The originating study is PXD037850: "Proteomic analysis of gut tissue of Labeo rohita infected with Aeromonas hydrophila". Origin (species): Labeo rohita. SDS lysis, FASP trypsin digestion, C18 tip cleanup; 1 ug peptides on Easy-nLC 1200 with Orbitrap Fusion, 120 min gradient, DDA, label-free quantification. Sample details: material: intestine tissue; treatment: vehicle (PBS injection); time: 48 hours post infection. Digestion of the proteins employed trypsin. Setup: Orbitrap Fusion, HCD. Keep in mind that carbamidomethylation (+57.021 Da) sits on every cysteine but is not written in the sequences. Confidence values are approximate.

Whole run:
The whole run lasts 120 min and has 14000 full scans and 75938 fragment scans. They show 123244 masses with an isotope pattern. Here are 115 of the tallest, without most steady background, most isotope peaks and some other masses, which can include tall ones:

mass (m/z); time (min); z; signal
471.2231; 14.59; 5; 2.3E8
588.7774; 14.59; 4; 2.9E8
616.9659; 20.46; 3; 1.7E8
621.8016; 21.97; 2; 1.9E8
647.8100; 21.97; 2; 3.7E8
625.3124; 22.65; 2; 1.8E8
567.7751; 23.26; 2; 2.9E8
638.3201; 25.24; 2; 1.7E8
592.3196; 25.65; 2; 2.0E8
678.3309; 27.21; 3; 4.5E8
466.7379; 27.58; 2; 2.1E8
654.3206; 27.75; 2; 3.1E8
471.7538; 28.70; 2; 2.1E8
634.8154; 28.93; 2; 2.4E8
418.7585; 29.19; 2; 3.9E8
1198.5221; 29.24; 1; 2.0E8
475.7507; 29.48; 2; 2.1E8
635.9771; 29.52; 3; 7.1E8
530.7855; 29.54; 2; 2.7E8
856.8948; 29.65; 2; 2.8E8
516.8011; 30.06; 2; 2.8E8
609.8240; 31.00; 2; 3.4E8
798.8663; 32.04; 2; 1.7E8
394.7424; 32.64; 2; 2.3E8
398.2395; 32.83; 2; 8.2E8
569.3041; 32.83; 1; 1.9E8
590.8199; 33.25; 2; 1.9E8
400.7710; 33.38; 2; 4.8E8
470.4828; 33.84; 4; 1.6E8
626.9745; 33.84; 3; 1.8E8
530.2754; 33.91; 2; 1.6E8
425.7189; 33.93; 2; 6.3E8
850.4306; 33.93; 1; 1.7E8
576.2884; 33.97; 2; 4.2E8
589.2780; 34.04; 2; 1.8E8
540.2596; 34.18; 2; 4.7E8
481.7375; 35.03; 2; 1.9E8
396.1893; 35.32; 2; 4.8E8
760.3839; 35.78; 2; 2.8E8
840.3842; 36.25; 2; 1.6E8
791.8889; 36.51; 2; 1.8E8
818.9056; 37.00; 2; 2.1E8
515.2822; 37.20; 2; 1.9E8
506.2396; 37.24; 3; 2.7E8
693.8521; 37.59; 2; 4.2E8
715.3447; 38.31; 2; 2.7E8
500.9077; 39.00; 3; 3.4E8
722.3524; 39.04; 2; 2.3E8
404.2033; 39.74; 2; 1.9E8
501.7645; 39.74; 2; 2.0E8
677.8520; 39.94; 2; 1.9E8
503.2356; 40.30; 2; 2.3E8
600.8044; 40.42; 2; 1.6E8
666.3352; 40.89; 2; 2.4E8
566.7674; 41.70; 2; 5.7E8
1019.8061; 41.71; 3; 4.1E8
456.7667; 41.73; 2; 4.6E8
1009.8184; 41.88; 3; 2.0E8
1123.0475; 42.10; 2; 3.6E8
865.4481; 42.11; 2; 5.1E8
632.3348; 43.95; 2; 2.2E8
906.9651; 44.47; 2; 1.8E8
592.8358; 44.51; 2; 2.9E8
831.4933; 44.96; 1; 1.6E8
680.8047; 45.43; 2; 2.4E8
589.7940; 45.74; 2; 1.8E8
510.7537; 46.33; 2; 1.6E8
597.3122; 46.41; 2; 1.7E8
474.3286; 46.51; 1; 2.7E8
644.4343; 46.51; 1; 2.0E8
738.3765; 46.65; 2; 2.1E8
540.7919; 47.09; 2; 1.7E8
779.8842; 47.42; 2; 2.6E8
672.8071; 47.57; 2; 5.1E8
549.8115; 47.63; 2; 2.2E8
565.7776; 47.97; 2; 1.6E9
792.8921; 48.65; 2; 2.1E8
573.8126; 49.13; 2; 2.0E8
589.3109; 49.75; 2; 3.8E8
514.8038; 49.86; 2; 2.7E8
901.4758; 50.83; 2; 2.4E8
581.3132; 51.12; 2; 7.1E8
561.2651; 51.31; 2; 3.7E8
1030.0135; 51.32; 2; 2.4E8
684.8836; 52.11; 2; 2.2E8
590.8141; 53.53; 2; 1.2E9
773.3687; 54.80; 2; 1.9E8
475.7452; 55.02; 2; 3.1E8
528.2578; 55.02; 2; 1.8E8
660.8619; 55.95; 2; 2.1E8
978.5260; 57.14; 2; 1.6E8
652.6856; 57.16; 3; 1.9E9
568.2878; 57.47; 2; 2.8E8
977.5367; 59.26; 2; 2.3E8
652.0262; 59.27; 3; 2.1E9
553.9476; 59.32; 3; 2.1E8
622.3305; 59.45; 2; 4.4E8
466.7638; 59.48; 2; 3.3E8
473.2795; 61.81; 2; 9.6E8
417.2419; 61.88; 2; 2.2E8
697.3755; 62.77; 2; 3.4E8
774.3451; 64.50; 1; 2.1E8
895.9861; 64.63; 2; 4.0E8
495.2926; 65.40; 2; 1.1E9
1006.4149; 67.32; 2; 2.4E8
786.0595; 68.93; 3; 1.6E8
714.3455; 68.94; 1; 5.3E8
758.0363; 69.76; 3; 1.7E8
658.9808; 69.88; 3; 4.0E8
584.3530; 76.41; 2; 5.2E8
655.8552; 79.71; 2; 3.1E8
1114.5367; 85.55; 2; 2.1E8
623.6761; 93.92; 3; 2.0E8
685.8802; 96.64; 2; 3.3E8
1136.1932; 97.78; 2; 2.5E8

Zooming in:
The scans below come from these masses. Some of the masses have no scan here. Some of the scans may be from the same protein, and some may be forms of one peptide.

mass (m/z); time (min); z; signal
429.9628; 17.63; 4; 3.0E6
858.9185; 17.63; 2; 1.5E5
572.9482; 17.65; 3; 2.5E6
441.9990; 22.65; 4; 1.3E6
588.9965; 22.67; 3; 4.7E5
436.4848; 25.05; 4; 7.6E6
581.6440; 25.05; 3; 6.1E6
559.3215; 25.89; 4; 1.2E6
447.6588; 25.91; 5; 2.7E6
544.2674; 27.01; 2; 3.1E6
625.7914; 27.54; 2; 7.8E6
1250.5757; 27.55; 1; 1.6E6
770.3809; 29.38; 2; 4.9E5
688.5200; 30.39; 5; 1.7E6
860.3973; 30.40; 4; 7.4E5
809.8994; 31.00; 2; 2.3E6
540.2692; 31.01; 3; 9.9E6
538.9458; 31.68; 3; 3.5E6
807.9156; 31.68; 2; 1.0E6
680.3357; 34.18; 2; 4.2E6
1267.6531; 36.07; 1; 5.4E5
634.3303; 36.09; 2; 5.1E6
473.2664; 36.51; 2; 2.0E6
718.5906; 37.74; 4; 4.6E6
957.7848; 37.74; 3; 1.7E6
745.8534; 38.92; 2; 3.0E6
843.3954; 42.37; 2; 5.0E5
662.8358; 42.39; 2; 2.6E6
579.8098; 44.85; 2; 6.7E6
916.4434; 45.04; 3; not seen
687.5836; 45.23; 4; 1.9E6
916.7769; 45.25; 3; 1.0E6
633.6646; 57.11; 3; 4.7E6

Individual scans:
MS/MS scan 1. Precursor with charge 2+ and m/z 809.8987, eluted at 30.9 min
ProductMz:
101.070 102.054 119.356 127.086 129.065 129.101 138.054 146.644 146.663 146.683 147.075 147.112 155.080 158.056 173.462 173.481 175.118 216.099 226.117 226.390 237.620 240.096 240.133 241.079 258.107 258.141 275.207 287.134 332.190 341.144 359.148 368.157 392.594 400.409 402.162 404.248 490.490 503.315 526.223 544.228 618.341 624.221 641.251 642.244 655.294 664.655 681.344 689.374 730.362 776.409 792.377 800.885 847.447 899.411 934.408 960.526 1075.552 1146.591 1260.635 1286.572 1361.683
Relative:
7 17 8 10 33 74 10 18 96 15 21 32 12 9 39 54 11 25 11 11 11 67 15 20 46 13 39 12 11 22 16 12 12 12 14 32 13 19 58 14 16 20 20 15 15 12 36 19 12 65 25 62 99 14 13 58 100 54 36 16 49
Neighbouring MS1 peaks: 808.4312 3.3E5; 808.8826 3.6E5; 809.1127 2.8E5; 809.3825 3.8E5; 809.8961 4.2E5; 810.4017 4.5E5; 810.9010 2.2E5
Peptide: EQTNADLASADVEKK
P(correct): 99%
Explained peaks: 101.070: imm. Q, 102.054: a1, 129.101: y1-H2O, 147.112: y1, 240.096: b2-H2O, 240.133: internal EK-H2O, 241.079: b2-NH3, 258.107: b2, 258.141: internal EK, 275.207: y2, 287.134: internal TNA, 341.144: b3-H2O, 402.162: internal TNAD, 404.248: y3, 503.315: y4, 526.223: b5-H2O, 544.228: b5, 618.341: y5, 641.251: b6-H2O, 681.344: y13 2+, 689.374: y6, 776.409: y7, 800.885: p-H2O 2+, 847.447: y8, 960.526: y9, 1075.552: y10, 1146.591: y11, 1260.635: y12, 1361.683: y13

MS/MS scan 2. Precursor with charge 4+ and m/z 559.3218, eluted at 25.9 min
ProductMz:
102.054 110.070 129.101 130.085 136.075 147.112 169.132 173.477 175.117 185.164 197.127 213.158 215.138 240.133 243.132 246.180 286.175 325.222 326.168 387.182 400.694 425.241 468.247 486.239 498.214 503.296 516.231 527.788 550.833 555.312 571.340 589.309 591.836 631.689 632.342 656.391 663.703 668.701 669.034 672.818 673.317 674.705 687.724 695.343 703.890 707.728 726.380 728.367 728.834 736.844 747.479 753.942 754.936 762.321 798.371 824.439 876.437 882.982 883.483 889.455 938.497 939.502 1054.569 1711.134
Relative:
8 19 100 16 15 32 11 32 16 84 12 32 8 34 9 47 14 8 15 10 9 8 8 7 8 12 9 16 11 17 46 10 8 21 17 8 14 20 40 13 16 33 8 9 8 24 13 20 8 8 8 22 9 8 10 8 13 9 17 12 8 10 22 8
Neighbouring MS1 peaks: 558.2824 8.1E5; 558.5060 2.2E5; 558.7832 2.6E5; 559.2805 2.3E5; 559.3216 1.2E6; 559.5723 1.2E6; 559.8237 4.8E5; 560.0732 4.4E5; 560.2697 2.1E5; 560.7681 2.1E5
Peptide: LVEKEEPVKKPEEKPVEVK
P(correct): 99%
Explained peaks: 102.054: imm. E, 129.101: y1-H2O, 130.085: y1-NH3, 147.112: y1, 169.132: internal PV-CO, 185.164: a2, 197.127: internal PV, 213.158: b2, 246.180: y2, 286.175: y5 2+, 325.222: internal PVK, 326.168: internal EPV, 387.182: internal EKE, 527.788: y9 2+, 555.312: b14 3+, 571.340: y5, 591.836: y10 2+, 631.689: y16 3+, 663.703: b17 3+, 674.705: y17 3+, 703.890: b12 2+, 707.728: y18 3+, 753.942: y13 2+, 882.982: y15 2+, 883.483: y15 2+ isotope, 939.502: y8-H2O, 1054.569: y9

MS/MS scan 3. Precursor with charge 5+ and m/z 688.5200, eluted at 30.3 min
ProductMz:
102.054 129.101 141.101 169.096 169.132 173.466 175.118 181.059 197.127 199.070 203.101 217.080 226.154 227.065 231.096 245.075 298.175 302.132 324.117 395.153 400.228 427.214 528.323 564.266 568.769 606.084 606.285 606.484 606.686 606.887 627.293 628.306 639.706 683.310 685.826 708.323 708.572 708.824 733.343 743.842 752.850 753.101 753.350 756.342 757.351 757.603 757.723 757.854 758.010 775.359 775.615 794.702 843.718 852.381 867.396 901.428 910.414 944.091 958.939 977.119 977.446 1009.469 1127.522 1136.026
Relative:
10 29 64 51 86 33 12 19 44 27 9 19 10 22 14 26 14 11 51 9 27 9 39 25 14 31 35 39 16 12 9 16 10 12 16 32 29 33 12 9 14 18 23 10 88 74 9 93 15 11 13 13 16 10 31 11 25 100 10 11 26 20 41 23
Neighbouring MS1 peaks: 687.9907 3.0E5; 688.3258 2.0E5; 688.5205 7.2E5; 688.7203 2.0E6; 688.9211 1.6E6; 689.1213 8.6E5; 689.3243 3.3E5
Peptide: EDPAPVTEAEEPKESSEKDDKPEEEDKPQR
P(correct): 99%
Explained peaks: 102.054: a1, 175.118: y1, 217.080: a2, 227.065: b2-H2O, 245.075: b2, 298.175: internal PVT, 302.132: internal TEA, 324.117: b3-H2O, 395.153: b4-H2O, 400.228: y3, 427.214: internal PVTE, 528.323: y4, 564.266: y9 2+, 627.293: internal PVTEAE, 628.306: y10 2+, 685.826: y11 2+, 843.718: y21 3+, 867.396: y22 3+, 901.428: y7, 910.414: b9, 944.091: y24 3+, 958.939: y16 2+, 977.119: y25 3+, 977.446: b18 2+, 1009.469: y26 3+, 1127.522: y9, 1136.026: y19 2+

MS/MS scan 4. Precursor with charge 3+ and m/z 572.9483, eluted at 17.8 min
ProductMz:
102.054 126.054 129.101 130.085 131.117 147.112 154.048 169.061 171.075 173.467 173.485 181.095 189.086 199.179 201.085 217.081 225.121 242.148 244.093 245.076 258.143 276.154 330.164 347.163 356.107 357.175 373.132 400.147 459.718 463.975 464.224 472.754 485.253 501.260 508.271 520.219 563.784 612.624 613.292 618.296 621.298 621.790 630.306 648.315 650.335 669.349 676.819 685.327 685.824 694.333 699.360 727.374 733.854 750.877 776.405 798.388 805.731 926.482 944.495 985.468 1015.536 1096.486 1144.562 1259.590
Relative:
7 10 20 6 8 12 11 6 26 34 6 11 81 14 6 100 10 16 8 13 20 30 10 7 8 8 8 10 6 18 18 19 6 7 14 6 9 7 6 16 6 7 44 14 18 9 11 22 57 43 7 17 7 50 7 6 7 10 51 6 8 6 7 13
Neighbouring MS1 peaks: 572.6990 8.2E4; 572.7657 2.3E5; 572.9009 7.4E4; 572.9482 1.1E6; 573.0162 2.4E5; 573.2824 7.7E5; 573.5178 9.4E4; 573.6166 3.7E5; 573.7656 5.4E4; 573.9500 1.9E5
Peptide: SEIQDEAPAKKEDEK
P(correct): 99%
Explained peaks: 102.054: imm. E, 129.101: y1-H2O, 130.085: y1-NH3, 147.112: y1, 189.086: a2, 201.085: internal EA, 217.081: b2, 242.148: internal IQ, 244.093: internal QD, 245.076: internal DE, 258.143: y2-H2O, 276.154: y2, 330.164: b3, 357.175: internal IQD, 373.132: internal QDE, 472.754: y8 2+, 501.260: internal KKED, 508.271: y9 2+, 520.219: y4, 563.784: y10-H2O 2+, 621.298: y11-H2O 2+, 621.790: y11-NH3 2+, 630.306: y11 2+, 648.315: y5, 669.349: internal PAKKED, 685.327: y12-H2O 2+, 685.824: y12-NH3 2+, 694.333: y12 2+, 750.877: y13 2+, 776.405: y6, 926.482: y8-H2O, 944.495: y8, 1015.536: y9, 1259.590: y11

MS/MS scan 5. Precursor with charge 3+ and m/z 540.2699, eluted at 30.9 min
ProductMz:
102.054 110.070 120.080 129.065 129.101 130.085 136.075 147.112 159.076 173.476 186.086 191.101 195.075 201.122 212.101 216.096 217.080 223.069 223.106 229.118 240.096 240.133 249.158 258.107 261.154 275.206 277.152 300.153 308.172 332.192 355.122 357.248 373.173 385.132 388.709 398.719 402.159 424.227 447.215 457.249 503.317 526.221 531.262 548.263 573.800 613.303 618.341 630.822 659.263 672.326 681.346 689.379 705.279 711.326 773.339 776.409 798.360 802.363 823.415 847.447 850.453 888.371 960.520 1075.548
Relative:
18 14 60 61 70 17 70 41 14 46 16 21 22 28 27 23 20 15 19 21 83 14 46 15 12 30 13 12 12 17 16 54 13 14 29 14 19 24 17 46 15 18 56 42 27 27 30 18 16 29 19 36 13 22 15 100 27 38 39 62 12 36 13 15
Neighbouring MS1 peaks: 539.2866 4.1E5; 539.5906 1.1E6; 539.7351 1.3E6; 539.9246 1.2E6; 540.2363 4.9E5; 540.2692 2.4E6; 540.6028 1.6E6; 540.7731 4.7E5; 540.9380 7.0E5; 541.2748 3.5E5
The same neutral mass as scan 1, in a different charge state and at about the same time. Recurring here: that scan's y2, y4, y5, y6, y7, y8, y10 and y13 2+.
Peptide: EQTNADLASADVEKK
P(correct): 99%
Explained peaks: 102.054: a1, 129.101: y1-H2O, 130.085: y1-NH3, 147.112: y1, 240.096: b2-H2O, 258.107: b2, 275.206: y2, 300.153: internal ADL, 388.709: y7 2+, 402.159: internal TNAD, 424.227: y8 2+, 503.317: y4, 526.221: b5-H2O, 573.800: y11 2+, 618.341: y5, 630.822: y12 2+, 659.263: b6, 681.346: y13 2+, 689.379: y6, 776.409: y7, 847.447: y8, 1075.548: y10

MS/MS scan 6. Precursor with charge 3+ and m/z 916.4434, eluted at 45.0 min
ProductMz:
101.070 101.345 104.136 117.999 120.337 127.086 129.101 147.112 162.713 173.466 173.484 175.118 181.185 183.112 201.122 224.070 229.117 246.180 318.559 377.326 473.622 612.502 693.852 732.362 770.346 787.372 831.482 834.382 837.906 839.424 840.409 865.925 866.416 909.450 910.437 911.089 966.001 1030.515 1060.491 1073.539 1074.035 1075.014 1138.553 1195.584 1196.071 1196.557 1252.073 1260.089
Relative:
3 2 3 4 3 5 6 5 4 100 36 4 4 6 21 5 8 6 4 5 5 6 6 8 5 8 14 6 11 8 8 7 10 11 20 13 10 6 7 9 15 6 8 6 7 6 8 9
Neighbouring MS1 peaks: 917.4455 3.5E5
Peptide: EVEDESQISSKEPTKEDQIEAEVK
P(correct): 90%
Explained peaks: 101.070: imm. Q, 129.101: y1-H2O, 147.112: y1, 201.122: a2, 229.117: b2, 246.180: y2, 693.852: y12 2+, 865.925: y15 2+, 909.450: y16 2+, 910.437: p-H2O 3+, 966.001: y17 2+, 1060.491: y9, 1073.539: y19 2+, 1074.035: y19 2+ isotope, 1195.584: y21 2+, 1260.089: y22 2+

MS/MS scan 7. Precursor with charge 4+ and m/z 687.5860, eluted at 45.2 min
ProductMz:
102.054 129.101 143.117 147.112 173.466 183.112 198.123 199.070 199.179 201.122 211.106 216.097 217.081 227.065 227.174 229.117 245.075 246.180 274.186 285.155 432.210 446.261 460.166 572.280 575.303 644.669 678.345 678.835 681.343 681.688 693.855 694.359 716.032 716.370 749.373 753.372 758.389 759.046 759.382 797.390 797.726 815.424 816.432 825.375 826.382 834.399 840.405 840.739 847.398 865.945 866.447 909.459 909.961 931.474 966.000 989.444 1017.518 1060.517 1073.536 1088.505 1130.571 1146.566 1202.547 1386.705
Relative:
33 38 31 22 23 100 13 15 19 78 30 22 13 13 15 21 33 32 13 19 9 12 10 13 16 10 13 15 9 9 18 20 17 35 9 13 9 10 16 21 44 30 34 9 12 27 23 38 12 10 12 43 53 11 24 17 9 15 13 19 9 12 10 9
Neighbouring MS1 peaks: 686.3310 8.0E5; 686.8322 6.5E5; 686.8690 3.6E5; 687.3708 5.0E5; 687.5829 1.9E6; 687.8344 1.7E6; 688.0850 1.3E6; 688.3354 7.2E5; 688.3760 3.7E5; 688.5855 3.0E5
Same neutral mass as scan 6, in a different charge state and at about the same time. Shared peaks include scan 6's b2, y1, y2, y12 2+, y15 2+, y16 2+, y17 2+ and y19 2+.
Peptide: EVEDESQISSKEPTKEDQIEAEVK
P(correct): 99%
Explained peaks: 102.054: a1, 129.101: y1-H2O, 147.112: y1, 201.122: a2, 211.106: b2-H2O, 229.117: b2, 246.180: y2, 432.210: internal SSKE, 446.261: y4, 460.166: internal DESQ, 575.303: y5, 693.855: y12 2+, 694.359: y12 2+ isotope, 716.032: y19 3+, 716.370: y19 3+ isotope, 749.373: y13-H2O 2+, 758.389: y13 2+, 759.046: y20 3+, 759.382: y20 3+ isotope, 797.390: y21 3+, 797.726: y21 3+ isotope, 816.432: y7, 840.405: y22 3+, 840.739: y22 3+ isotope, 865.945: y15 2+, 866.447: y15 2+ isotope, 909.459: y16 2+, 909.961: y16 2+ isotope, 931.474: y8, 966.000: y17 2+, 1060.517: y9, 1073.536: y19 2+, 1386.705: y12

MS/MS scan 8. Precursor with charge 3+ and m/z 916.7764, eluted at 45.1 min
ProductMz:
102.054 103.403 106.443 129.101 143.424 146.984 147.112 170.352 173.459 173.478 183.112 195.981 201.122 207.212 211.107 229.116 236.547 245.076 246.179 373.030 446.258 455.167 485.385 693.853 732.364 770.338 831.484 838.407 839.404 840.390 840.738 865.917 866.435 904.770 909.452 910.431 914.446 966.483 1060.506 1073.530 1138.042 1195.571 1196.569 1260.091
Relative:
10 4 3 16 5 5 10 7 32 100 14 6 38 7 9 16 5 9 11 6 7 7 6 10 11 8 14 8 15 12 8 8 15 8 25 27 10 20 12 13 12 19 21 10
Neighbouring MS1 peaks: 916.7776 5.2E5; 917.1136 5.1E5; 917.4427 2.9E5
Peptide: EVEDESQISSKEPTKEDQIEAEVK as its M+1 isotope
P(correct): 90%
Explained peaks: 102.054: a1, 129.101: y1-H2O, 147.112: y1, 201.122: a2, 211.107: b2-H2O, 229.116: b2, 246.179: y2, 446.258: y4, 693.853: y12 2+, 909.452: y16 2+, 910.431: p-H2O 3+, 914.446: y8-NH3, 1060.506: y9, 1073.530: y19 2+, 1195.571: y21 2+, 1260.091: y22 2+

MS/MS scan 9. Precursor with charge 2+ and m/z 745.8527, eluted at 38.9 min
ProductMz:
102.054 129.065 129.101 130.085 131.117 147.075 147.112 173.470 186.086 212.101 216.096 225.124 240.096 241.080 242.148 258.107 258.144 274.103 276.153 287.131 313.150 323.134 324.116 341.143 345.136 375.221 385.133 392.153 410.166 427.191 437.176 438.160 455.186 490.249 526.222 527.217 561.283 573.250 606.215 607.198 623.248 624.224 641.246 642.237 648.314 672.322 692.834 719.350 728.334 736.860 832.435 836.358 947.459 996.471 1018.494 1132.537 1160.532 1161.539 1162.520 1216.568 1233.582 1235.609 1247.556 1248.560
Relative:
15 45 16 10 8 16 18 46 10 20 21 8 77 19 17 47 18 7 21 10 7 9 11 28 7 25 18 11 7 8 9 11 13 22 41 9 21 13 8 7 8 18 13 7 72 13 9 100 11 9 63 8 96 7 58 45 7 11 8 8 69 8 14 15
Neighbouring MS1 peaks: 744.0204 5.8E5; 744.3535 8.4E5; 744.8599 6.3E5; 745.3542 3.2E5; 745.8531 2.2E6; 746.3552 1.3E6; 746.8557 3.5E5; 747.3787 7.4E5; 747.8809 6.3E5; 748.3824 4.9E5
Relative to scan 1, this peptide measures about 128.09 Da lighter. Shared peaks include scan 1's b2 and y1. Moved by the same mass: that scan's y3 to 276.153 (y2 here), y4 to 375.221 (y3 here), y5 to 490.249 (y4 here), y6 to 561.283 (y5 here), y7 to 648.314 (y6 here).
Peptide: EQTNADLASADVEK
P(correct): 99%
Explained peaks: 102.054: a1, 129.101: y1-H2O, 130.085: y1-NH3, 147.112: y1, 186.086: internal NA, 216.096: internal TN, 240.096: b2-H2O, 241.080: b2-NH3, 258.107: b2, 258.144: y2-H2O, 274.103: internal SAD, 276.153: y2, 287.131: internal TNA, 341.143: b3-H2O, 345.136: internal ASAD, 375.221: y3, 455.186: b4-H2O, 490.249: y4, 526.222: b5-H2O, 561.283: y5, 641.246: b6-H2O, 642.237: b6-NH3, 648.314: y6, 672.322: y13-H2O 2+, 719.350: y7, 832.435: y8, 947.459: y9, 1018.494: y10, 1132.537: y11, 1216.568: y12-NH3, 1233.582: y12

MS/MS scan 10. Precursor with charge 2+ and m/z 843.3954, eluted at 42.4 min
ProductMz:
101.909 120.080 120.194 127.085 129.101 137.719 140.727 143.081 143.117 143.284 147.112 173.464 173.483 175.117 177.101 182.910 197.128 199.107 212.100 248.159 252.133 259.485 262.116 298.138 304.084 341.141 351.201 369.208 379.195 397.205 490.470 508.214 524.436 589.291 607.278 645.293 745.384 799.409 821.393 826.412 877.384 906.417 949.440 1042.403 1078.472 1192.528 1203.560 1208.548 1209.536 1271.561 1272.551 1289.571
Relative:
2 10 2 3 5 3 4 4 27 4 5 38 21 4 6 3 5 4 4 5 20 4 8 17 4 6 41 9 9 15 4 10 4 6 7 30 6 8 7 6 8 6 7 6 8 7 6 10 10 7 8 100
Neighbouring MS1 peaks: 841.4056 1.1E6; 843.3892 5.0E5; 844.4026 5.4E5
Peptide: EPAVPNEEESNIETK
P(correct): 99%
Explained peaks: 129.101: y1-H2O, 147.112: y1, 199.107: a2, 248.159: y2, 298.138: b3, 341.141: internal PNE, 369.208: a4, 379.195: b4-H2O, 397.205: b4, 645.293: y11 2+, 949.440: y8, 1078.472: y9, 1192.528: y10, 1271.561: y11-H2O, 1272.551: y11-NH3, 1289.571: y11

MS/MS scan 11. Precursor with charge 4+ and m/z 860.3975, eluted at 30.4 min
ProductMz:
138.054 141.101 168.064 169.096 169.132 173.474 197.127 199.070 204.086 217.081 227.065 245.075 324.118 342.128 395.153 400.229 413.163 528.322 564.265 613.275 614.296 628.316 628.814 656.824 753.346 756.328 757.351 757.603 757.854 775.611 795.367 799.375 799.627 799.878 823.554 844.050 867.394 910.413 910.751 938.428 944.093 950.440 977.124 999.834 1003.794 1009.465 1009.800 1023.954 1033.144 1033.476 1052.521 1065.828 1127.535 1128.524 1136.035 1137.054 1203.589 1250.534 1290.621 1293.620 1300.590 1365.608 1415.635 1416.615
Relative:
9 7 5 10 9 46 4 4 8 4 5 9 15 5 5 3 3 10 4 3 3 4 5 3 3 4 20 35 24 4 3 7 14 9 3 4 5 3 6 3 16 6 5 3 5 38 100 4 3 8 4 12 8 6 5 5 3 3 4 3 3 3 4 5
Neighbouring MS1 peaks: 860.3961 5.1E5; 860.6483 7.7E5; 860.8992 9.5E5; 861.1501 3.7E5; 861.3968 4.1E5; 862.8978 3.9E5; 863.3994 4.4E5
The same neutral mass as scan 3, in a different charge state and at about the same time. Shared peaks include that scan's y9, y9 2+, y10 2+, y19 2+, y22 3+, y24 3+, y25 3+ and y26 3+.
Peptide: EDPAPVTEAEEPKESSEKDDKPEEEDKPQR
P(correct): 90%
Explained peaks: 217.081: a2, 227.065: b2-H2O, 245.075: b2, 324.118: b3-H2O, 342.128: b3, 395.153: b4-H2O, 400.229: y3, 413.163: b4, 528.322: y4, 564.265: y9 2+, 628.316: y10 2+, 628.814: y10 2+ isotope, 799.375: y28 4+, 799.627: y28 4+ isotope, 799.878: y28 4+ 2nd isotope, 867.394: y22 3+, 910.413: b9, 944.093: y24 3+, 950.440: y16-NH3 2+, 977.124: y25 3+, 1009.465: y26 3+, 1009.800: y26 3+ isotope, 1033.144: y27 3+, 1033.476: y27 3+ isotope, 1127.535: y9, 1136.035: y19 2+, 1300.590: y22 2+, 1415.635: y24 2+

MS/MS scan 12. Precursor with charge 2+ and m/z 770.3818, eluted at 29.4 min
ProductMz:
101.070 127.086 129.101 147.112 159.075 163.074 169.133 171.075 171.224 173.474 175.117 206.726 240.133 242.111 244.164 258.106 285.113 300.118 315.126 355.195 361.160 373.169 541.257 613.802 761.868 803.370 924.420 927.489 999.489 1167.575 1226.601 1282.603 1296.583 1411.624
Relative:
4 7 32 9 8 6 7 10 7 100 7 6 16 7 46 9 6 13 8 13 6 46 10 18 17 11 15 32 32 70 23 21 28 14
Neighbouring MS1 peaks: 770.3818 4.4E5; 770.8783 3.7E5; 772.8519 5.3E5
Peptide: KEDPAPVTEAEEPK
P(correct): 99%
Explained peaks: 129.101: y1-H2O, 147.112: y1, 240.133: b2-H2O, 244.164: y2, 355.195: y3-H2O, 373.169: b3, 541.257: b5, 761.868: p-NH3 2+, 803.370: y7, 999.489: y9, 1167.575: y11, 1282.603: y12, 1296.583: b12

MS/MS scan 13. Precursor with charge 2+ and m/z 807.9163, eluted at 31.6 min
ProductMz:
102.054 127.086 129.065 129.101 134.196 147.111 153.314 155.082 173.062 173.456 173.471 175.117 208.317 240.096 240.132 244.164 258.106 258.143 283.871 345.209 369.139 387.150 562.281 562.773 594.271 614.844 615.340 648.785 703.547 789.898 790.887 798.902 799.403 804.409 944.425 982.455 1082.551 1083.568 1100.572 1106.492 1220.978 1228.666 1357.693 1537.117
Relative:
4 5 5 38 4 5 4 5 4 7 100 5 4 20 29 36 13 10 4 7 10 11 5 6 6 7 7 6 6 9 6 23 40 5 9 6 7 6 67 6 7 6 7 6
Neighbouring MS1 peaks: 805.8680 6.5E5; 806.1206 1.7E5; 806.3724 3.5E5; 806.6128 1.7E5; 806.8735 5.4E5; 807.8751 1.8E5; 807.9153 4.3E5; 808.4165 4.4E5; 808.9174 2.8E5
Peptide: EQEKPTVTVEETPK
P(correct): 90%
Explained peaks: 102.054: a1, 129.101: y1-H2O, 147.111: y1, 240.096: b2-H2O, 240.132: internal EK-H2O, 244.164: y2, 258.106: b2, 258.143: internal EK, 345.209: y3, 369.139: b3-H2O, 387.150: b3, 562.281: b10-H2O 2+, 562.773: b10-NH3 2+, 614.844: y11 2+, 615.340: y11 2+ isotope, 798.902: p-H2O 2+, 799.403: p-NH3 2+, 1082.551: y10-H2O, 1100.572: y10, 1228.666: y11, 1357.693: y12

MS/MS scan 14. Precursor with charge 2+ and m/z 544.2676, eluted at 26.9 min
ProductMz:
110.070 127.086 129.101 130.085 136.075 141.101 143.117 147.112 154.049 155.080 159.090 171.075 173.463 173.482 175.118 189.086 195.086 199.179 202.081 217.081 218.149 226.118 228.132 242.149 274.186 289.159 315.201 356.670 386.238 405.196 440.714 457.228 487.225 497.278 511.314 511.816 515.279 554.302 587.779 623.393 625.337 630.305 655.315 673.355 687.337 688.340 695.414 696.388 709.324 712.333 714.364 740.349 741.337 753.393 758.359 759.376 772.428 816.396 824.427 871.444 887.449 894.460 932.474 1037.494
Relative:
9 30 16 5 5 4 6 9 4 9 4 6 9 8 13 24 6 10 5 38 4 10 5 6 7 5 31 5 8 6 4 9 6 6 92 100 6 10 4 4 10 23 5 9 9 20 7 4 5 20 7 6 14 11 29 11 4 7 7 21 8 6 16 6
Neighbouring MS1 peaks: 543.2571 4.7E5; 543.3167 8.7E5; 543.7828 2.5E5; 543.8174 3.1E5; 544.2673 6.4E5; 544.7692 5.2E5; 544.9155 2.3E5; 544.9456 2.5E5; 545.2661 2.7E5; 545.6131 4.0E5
Against scan 4, the neutral mass is about 629.30 Da lighter. Recurring here: scan 4's b2 and y1. Moved by the same mass: that scan's y8 to 315.201 (y3 here), y9 to 386.238 (y4 here).
Peptide: SEIQDEAPAK
P(correct): 99%
Explained peaks: 129.101: y1-H2O, 130.085: y1-NH3, 147.112: y1, 189.086: a2, 217.081: b2, 218.149: y2, 315.201: y3, 386.238: y4, 515.279: y5, 630.305: y6, 740.349: y7-H2O, 741.337: y7-NH3, 758.359: y7, 871.444: y8

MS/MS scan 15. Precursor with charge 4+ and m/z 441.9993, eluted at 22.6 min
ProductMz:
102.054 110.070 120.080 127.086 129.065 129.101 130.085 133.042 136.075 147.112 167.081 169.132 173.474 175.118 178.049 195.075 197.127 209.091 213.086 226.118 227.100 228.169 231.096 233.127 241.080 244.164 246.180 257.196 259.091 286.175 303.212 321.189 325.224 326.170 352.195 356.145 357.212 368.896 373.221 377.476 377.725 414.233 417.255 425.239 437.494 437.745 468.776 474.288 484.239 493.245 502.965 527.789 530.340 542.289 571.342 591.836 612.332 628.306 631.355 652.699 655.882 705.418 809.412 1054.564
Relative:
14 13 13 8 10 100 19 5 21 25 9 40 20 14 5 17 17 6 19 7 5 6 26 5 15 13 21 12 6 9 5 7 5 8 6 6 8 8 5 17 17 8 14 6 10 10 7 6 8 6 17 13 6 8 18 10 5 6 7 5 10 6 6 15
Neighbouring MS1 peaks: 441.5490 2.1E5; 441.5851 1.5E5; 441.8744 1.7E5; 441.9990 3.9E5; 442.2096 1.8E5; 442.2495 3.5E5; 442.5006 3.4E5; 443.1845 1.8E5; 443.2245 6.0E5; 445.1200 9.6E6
Against scan 2, the neutral mass is about 469.29 Da lighter. The peaks in common include that scan's y1, y2, y5, y5 2+, y9, y9 2+ and y10 2+.
Peptide: EEPVKKPEEKPVEVK
P(correct): 99%
Explained peaks: 102.054: a1, 129.101: y1-H2O, 130.085: y1-NH3, 147.112: y1, 228.169: y2-H2O, 231.096: a2, 241.080: b2-H2O, 246.180: y2, 259.091: b2, 286.175: y5 2+, 325.224: internal PVK, 326.170: internal EPV, 352.195: y9 3+, 356.145: b3, 357.212: y3-H2O, 377.476: y13 4+, 377.725: y13 4+ isotope, 425.239: internal PVEV, 437.494: p-H2O 4+, 437.745: p-H2O 4+ isotope, 474.288: y4, 484.239: internal KPEE, 502.965: y13 3+, 527.789: y9 2+, 571.342: y5, 591.836: y10 2+, 655.882: y11 2+, 705.418: y12 2+, 1054.564: y9

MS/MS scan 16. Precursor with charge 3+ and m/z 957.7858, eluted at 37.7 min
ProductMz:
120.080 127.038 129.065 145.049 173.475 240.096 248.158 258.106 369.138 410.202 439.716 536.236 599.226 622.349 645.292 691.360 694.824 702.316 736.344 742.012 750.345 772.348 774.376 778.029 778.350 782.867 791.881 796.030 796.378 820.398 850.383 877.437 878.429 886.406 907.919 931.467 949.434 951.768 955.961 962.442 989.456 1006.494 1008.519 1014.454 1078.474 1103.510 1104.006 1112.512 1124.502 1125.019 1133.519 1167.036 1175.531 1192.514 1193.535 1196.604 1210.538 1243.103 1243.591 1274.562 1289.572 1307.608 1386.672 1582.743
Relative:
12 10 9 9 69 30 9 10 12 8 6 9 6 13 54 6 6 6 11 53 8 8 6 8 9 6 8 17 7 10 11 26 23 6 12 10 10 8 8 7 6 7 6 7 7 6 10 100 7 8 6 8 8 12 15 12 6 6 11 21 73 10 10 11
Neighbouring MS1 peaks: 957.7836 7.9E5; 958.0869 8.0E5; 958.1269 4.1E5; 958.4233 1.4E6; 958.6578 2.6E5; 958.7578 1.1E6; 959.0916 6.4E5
Relative to scan 10, this peptide measures about 1185.56 Da heavier. Shared peaks include scan 10's y2, y8, y9, y10, y11 and y11 2+. Shifted by that mass: scan 10's b4 to 1582.743 (b14 here).
Peptide: EQESTEEKPKEPAVPNEEESNIETK
P(correct): 90%
Explained peaks: 240.096: b2-H2O, 248.158: y2, 258.106: b2, 369.138: b3-H2O, 599.226: internal PNEEE, 622.349: internal PKEPAV, 645.292: y11 2+, 691.360: y6, 694.824: y12 2+, 782.867: b14-H2O 2+, 791.881: b14 2+, 820.398: y7, 949.434: y8, 951.768: p-H2O 3+, 955.961: y17 2+, 1078.474: y9, 1192.514: y10, 1243.103: y22 2+, 1289.572: y11, 1307.608: y23 2+, 1582.743: b14

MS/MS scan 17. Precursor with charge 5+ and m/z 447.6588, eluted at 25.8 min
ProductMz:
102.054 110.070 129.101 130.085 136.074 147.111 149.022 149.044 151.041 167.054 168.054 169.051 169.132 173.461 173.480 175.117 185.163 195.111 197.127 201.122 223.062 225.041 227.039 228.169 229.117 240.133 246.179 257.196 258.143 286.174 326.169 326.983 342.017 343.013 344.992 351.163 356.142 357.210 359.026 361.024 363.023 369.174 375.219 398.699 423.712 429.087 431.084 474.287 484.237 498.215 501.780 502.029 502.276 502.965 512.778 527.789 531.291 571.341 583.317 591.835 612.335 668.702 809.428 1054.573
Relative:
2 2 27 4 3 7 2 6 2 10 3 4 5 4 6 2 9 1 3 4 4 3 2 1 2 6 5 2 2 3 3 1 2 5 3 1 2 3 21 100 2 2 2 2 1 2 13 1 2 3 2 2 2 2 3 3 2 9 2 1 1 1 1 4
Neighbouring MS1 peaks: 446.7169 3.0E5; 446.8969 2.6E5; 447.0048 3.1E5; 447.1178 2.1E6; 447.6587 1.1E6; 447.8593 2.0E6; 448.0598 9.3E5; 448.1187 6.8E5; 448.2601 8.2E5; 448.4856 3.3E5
The same neutral mass as scan 2, in a different charge state and at about the same time. Recurring here: scan 2's y1, y2, y5, y5 2+, y9, y9 2+ and y10 2+.
Peptide: LVEKEEPVKKPEEKPVEVK
P(correct): 90%
Explained peaks: 102.054: imm. E, 129.101: y1-H2O, 130.085: y1-NH3, 147.111: y1, 185.163: a2, 228.169: y2-H2O, 246.179: y2, 286.174: y5 2+, 357.210: y3-H2O, 375.219: y3, 474.287: y4, 502.965: y13 3+, 527.789: y9 2+, 571.341: y5, 583.317: y10-NH3 2+, 591.835: y10 2+, 1054.573: y9

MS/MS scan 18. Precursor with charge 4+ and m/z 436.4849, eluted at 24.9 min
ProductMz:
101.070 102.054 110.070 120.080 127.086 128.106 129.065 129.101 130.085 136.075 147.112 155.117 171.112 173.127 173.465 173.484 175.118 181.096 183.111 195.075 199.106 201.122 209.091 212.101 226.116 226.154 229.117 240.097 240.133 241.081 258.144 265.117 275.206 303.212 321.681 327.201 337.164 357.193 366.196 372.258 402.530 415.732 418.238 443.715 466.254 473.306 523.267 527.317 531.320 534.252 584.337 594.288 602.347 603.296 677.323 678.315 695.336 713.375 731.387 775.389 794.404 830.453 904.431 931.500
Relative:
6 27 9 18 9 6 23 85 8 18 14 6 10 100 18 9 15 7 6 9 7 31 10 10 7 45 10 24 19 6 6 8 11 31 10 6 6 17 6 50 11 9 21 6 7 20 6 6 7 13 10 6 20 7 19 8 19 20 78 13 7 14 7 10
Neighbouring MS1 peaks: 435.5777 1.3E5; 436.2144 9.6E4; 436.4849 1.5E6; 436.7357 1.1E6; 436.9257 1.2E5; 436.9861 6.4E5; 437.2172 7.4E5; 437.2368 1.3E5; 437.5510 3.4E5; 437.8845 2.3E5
Compared with scan 13, this peptide measures about 128.09 Da heavier. Recurring here: scan 13's y1. Moved by the same mass: that scan's y2 to 372.258 (y3 here), y3 to 473.306 (y4 here).
Peptide: EQEKPTVTVEETPKK
P(correct): 99%
Explained peaks: 101.070: imm. Q, 102.054: a1, 129.101: y1-H2O, 130.085: y1-NH3, 147.112: y1, 240.097: b2-H2O, 241.081: b2-NH3, 275.206: y2, 327.201: internal KPT, 357.193: y6-H2O 2+, 366.196: y6 2+, 372.258: y3, 415.732: y7 2+, 466.254: y8 2+, 473.306: y4, 584.337: y5-H2O, 594.288: b5-H2O, 602.347: y5, 677.323: b12-H2O 2+, 695.336: b6-H2O, 713.375: y6-H2O, 731.387: y6, 794.404: b7-H2O, 830.453: y7, 931.500: y8

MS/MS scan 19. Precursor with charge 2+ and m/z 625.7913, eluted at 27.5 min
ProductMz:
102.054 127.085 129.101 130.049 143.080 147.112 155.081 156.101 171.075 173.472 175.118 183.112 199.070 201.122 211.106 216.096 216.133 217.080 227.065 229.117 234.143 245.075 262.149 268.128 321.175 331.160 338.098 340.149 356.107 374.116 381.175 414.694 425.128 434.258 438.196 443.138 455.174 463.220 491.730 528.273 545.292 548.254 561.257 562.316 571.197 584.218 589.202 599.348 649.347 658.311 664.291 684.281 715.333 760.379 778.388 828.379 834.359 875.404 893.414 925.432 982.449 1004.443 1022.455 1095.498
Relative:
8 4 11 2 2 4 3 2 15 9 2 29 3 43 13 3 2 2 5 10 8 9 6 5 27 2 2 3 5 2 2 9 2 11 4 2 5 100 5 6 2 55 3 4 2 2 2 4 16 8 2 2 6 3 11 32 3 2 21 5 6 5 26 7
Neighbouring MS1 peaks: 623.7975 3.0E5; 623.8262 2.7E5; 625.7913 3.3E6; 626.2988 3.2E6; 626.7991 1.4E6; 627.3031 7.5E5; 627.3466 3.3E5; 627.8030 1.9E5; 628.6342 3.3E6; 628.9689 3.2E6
Peptide: EVEDESQISSK
P(correct): 99%
Explained peaks: 102.054: a1, 129.101: y1-H2O, 147.112: y1, 201.122: a2, 211.106: b2-H2O, 216.133: y2-H2O, 229.117: b2, 234.143: y2, 321.175: y3, 340.149: b3-H2O, 356.107: internal EDE-H2O, 374.116: internal EDE, 434.258: y4, 455.174: b4-H2O, 545.292: y5-NH3, 562.316: y5, 584.218: b5-H2O, 649.347: y6, 760.379: y7-H2O, 778.388: y7, 875.404: y8-H2O, 893.414: y8, 1004.443: y9-H2O, 1022.455: y9

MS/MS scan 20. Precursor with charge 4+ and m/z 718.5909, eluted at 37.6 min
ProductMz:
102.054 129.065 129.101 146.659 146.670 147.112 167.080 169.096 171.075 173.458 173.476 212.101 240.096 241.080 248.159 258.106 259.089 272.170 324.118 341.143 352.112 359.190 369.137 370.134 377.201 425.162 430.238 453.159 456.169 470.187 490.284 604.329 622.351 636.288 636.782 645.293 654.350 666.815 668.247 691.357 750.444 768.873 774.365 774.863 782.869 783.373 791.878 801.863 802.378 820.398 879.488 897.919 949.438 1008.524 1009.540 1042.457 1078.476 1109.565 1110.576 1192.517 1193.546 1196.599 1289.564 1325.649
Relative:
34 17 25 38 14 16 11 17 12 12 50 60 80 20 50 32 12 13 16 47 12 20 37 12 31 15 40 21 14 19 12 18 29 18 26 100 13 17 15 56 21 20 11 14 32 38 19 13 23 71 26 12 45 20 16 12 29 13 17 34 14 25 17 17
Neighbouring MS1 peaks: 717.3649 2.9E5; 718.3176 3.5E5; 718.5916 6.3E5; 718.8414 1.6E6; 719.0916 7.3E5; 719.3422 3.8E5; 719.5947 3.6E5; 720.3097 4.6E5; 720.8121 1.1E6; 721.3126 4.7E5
The same neutral mass as scan 16, at another charge and at about the same time. The peaks in common include scan 16's b14 2+, y2, y6, y7, y8, y9, y10 and y11 2+.
Peptide: EQESTEEKPKEPAVPNEEESNIETK
P(correct): 99%
Explained peaks: 102.054: a1, 129.101: y1-H2O, 147.112: y1, 169.096: internal PA, 212.101: internal PN, 240.096: b2-H2O, 241.080: b2-NH3, 248.159: y2, 258.106: b2, 259.089: internal EE, 341.143: internal PNE, 359.190: y3-H2O, 369.137: b3-H2O, 377.201: y3, 456.169: b4-H2O, 470.187: internal PNEE, 490.284: y4, 604.329: y5, 622.351: internal PKEPAV, 636.288: y11-H2O 2+, 636.782: y11-NH3 2+, 645.293: y11 2+, 691.357: y6, 782.869: b14-H2O 2+, 783.373: b14-H2O 2+ isotope, 791.878: b14 2+, 820.398: y7, 949.438: y8, 1078.476: y9, 1192.517: y10

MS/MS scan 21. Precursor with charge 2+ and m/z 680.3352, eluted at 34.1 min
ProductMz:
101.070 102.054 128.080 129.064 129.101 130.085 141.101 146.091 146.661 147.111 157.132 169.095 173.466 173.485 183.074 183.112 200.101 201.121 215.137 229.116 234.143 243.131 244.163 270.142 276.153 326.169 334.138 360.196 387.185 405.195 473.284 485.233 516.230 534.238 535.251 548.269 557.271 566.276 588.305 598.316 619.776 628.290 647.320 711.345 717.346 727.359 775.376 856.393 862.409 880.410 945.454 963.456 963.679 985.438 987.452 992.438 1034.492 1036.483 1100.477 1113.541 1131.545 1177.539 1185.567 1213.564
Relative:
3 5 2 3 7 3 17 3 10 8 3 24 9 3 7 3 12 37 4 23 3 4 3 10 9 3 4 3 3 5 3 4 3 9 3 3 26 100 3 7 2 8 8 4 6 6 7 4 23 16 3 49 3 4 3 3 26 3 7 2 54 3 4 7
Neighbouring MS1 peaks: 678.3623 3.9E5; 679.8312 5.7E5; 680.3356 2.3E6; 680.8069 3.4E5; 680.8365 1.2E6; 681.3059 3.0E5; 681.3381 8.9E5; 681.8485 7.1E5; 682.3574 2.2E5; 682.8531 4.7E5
Peptide: VEPATSQIEEEK
P(correct): 99%
Explained peaks: 101.070: imm. Q, 102.054: imm. E, 129.101: y1-H2O, 130.085: y1-NH3, 141.101: internal PA-CO, 147.111: y1, 169.095: internal PA, 201.121: a2, 215.137: internal IE-CO, 229.116: b2, 243.131: internal IE, 270.142: internal PAT, 276.153: y2, 326.169: b3, 387.185: y3-H2O, 405.195: y3, 485.233: internal PATSQ, 516.230: y4-H2O, 534.238: y4, 557.271: y10-H2O 2+, 566.276: y10 2+, 598.316: internal PATSQI, 647.320: y5, 775.376: y6, 862.409: y7, 945.454: y8-H2O, 963.456: y8, 1034.492: y9, 1113.541: y10-H2O, 1131.545: y10

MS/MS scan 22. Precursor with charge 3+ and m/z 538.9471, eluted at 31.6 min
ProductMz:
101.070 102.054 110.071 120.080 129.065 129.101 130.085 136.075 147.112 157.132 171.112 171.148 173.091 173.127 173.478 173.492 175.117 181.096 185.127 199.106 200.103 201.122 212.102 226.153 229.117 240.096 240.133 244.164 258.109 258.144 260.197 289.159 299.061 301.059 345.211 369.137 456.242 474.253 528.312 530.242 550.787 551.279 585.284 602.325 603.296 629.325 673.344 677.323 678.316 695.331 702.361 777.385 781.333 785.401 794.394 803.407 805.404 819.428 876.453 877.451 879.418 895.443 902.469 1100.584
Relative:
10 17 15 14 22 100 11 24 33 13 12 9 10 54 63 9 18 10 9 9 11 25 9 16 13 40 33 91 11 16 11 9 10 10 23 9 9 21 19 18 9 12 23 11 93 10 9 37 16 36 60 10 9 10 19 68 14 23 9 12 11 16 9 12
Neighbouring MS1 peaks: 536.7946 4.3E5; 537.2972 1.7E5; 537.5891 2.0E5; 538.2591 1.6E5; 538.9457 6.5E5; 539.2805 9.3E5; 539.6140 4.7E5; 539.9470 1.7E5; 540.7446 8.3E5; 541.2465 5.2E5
Same neutral mass as scan 13, in a different charge state and at about the same time. The peaks in common include scan 13's b2, y1, y2, y3 and y10.
Peptide: EQEKPTVTVEETPK
P(correct): 99%
Explained peaks: 101.070: imm. Q, 102.054: a1, 129.101: y1-H2O, 130.085: y1-NH3, 147.112: y1, 171.112: internal PT-CO, 173.127: internal TV-CO, 181.096: internal PT-H2O, 199.106: internal PT, 201.122: internal TV, 226.153: y2-H2O, 229.117: y4-NH3 2+, 240.096: b2-H2O, 240.133: internal EK-H2O, 244.164: y2, 258.109: b2, 258.144: internal EK, 345.211: y3, 369.137: b3-H2O, 456.242: y4-H2O, 474.253: y4, 550.787: y10 2+, 585.284: y5-H2O, 603.296: y5, 677.323: b12-H2O 2+, 695.331: b6-H2O, 702.361: y6, 785.401: y7-H2O, 794.394: b7-H2O, 803.407: y7, 895.443: b8-H2O, 902.469: y8, 1100.584: y10

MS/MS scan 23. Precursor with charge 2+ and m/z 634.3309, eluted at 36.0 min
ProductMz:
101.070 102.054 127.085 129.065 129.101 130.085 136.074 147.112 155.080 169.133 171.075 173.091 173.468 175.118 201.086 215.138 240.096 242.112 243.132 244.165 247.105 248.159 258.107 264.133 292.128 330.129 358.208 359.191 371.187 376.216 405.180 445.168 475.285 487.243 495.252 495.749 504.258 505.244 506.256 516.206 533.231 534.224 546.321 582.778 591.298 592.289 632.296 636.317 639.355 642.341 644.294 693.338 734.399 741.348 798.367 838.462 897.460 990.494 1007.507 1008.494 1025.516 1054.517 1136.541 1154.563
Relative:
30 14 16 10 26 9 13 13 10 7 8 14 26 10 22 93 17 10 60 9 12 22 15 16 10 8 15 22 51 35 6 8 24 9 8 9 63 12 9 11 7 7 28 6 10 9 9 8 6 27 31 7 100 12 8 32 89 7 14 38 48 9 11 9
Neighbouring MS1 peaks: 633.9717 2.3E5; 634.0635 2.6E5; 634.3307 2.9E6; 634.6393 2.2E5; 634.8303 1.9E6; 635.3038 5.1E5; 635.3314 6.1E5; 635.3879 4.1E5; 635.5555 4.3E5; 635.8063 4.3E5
Peptide: LEQYTSAVQTK
P(correct): 99%
Explained peaks: 101.070: imm. Q, 102.054: imm. E, 129.101: y1-H2O, 130.085: y1-NH3, 136.074: imm. Y, 147.112: y1, 215.138: a2, 240.096: internal EQ-H2O, 243.132: b2, 248.159: y2, 258.107: internal EQ, 264.133: internal QY-CO, 292.128: internal QY, 358.208: y3-H2O, 359.191: y3-NH3, 371.187: b3, 376.216: y3, 475.285: y4, 504.258: y9-H2O 2+, 546.321: y5, 734.399: y7, 897.460: y8, 1007.507: y9-H2O, 1008.494: y9-NH3, 1025.516: y9, 1136.541: y10-H2O, 1154.563: y10

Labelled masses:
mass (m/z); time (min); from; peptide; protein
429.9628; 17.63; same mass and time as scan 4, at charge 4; SEIQDEAPAKKEDEK; Troponin cardiac muscle isoforms-like protein (A0A498P2N6)
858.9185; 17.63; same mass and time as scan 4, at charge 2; SEIQDEAPAKKEDEK; Troponin cardiac muscle isoforms-like protein (A0A498P2N6)
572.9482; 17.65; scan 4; SEIQDEAPAKKEDEK; Troponin cardiac muscle isoforms-like protein (A0A498P2N6)
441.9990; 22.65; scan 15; EEPVKKPEEKPVEVK; Troponin cardiac muscle isoforms-like protein (A0A498P2N6)
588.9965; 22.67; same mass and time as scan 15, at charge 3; EEPVKKPEEKPVEVK; Troponin cardiac muscle isoforms-like protein (A0A498P2N6)
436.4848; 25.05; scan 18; EQEKPTVTVEETPKK; Troponin cardiac muscle isoforms-like protein (A0A498P2N6)
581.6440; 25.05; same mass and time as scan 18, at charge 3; EQEKPTVTVEETPKK; Troponin cardiac muscle isoforms-like protein (A0A498P2N6)
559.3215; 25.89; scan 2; LVEKEEPVKKPEEKPVEVK; Troponin cardiac muscle isoforms-like protein (A0A498P2N6)
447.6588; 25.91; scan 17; LVEKEEPVKKPEEKPVEVK; Troponin cardiac muscle isoforms-like protein (A0A498P2N6)
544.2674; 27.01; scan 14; SEIQDEAPAK; Troponin cardiac muscle isoforms-like protein (A0A498P2N6)
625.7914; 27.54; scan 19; EVEDESQISSK; Troponin cardiac muscle isoforms-like protein (A0A498P2N6)
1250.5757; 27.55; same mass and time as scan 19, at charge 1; EVEDESQISSK; Troponin cardiac muscle isoforms-like protein (A0A498P2N6)
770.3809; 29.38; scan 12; KEDPAPVTEAEEPK; Troponin cardiac muscle isoforms-like protein (A0A498P2N6)
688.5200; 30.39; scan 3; EDPAPVTEAEEPKESSEKDDKPEEEDKPQR; Troponin cardiac muscle isoforms-like protein (A0A498P2N6)
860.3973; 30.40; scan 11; EDPAPVTEAEEPKESSEKDDKPEEEDKPQR; Troponin cardiac muscle isoforms-like protein (A0A498P2N6)
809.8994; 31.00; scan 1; EQTNADLASADVEKK; Troponin cardiac muscle isoforms-like protein (A0A498P2N6)
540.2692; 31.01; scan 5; EQTNADLASADVEKK; Troponin cardiac muscle isoforms-like protein (A0A498P2N6)
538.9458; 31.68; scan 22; EQEKPTVTVEETPK; Troponin cardiac muscle isoforms-like protein (A0A498P2N6)
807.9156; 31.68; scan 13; EQEKPTVTVEETPK; Troponin cardiac muscle isoforms-like protein (A0A498P2N6)
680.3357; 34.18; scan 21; VEPATSQIEEEK; Troponin cardiac muscle isoforms-like protein (A0A498P2N6)
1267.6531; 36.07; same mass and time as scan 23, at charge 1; LEQYTSAVQTK; a variant or close relative of Troponin cardiac muscle isoforms-like protein (A0A498P2N6)
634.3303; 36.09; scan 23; LEQYTSAVQTK; a variant or close relative of Troponin cardiac muscle isoforms-like protein (A0A498P2N6)
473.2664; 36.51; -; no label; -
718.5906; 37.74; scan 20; EQESTEEKPKEPAVPNEEESNIETK; Troponin cardiac muscle isoforms-like protein (A0A498P2N6)
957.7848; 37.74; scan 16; EQESTEEKPKEPAVPNEEESNIETK; Troponin cardiac muscle isoforms-like protein (A0A498P2N6)
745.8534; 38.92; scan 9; EQTNADLASADVEK; Troponin cardiac muscle isoforms-like protein (A0A498P2N6)
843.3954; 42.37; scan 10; EPAVPNEEESNIETK; Troponin cardiac muscle isoforms-like protein (A0A498P2N6)
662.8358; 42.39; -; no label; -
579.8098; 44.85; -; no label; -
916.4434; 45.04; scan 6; EVEDESQISSKEPTKEDQIEAEVK; Troponin cardiac muscle isoforms-like protein (A0A498P2N6)
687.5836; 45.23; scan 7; EVEDESQISSKEPTKEDQIEAEVK; Troponin cardiac muscle isoforms-like protein (A0A498P2N6)
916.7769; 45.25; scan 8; EVEDESQISSKEPTKEDQIEAEVK as its M+1 isotope; Troponin cardiac muscle isoforms-like protein (A0A498P2N6)
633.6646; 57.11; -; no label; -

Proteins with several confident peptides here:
- Scans 1, 2, 3, 4, 5, 6, 7, 8, 9, 10, 11, 12, 13, 14, 15, 16, 17, 18, 19, 20, 21, 22 and 23: 16 peptides of Troponin cardiac muscle isoforms-like protein (ROHU_001063, A0A498P2N6) or of its close relatives.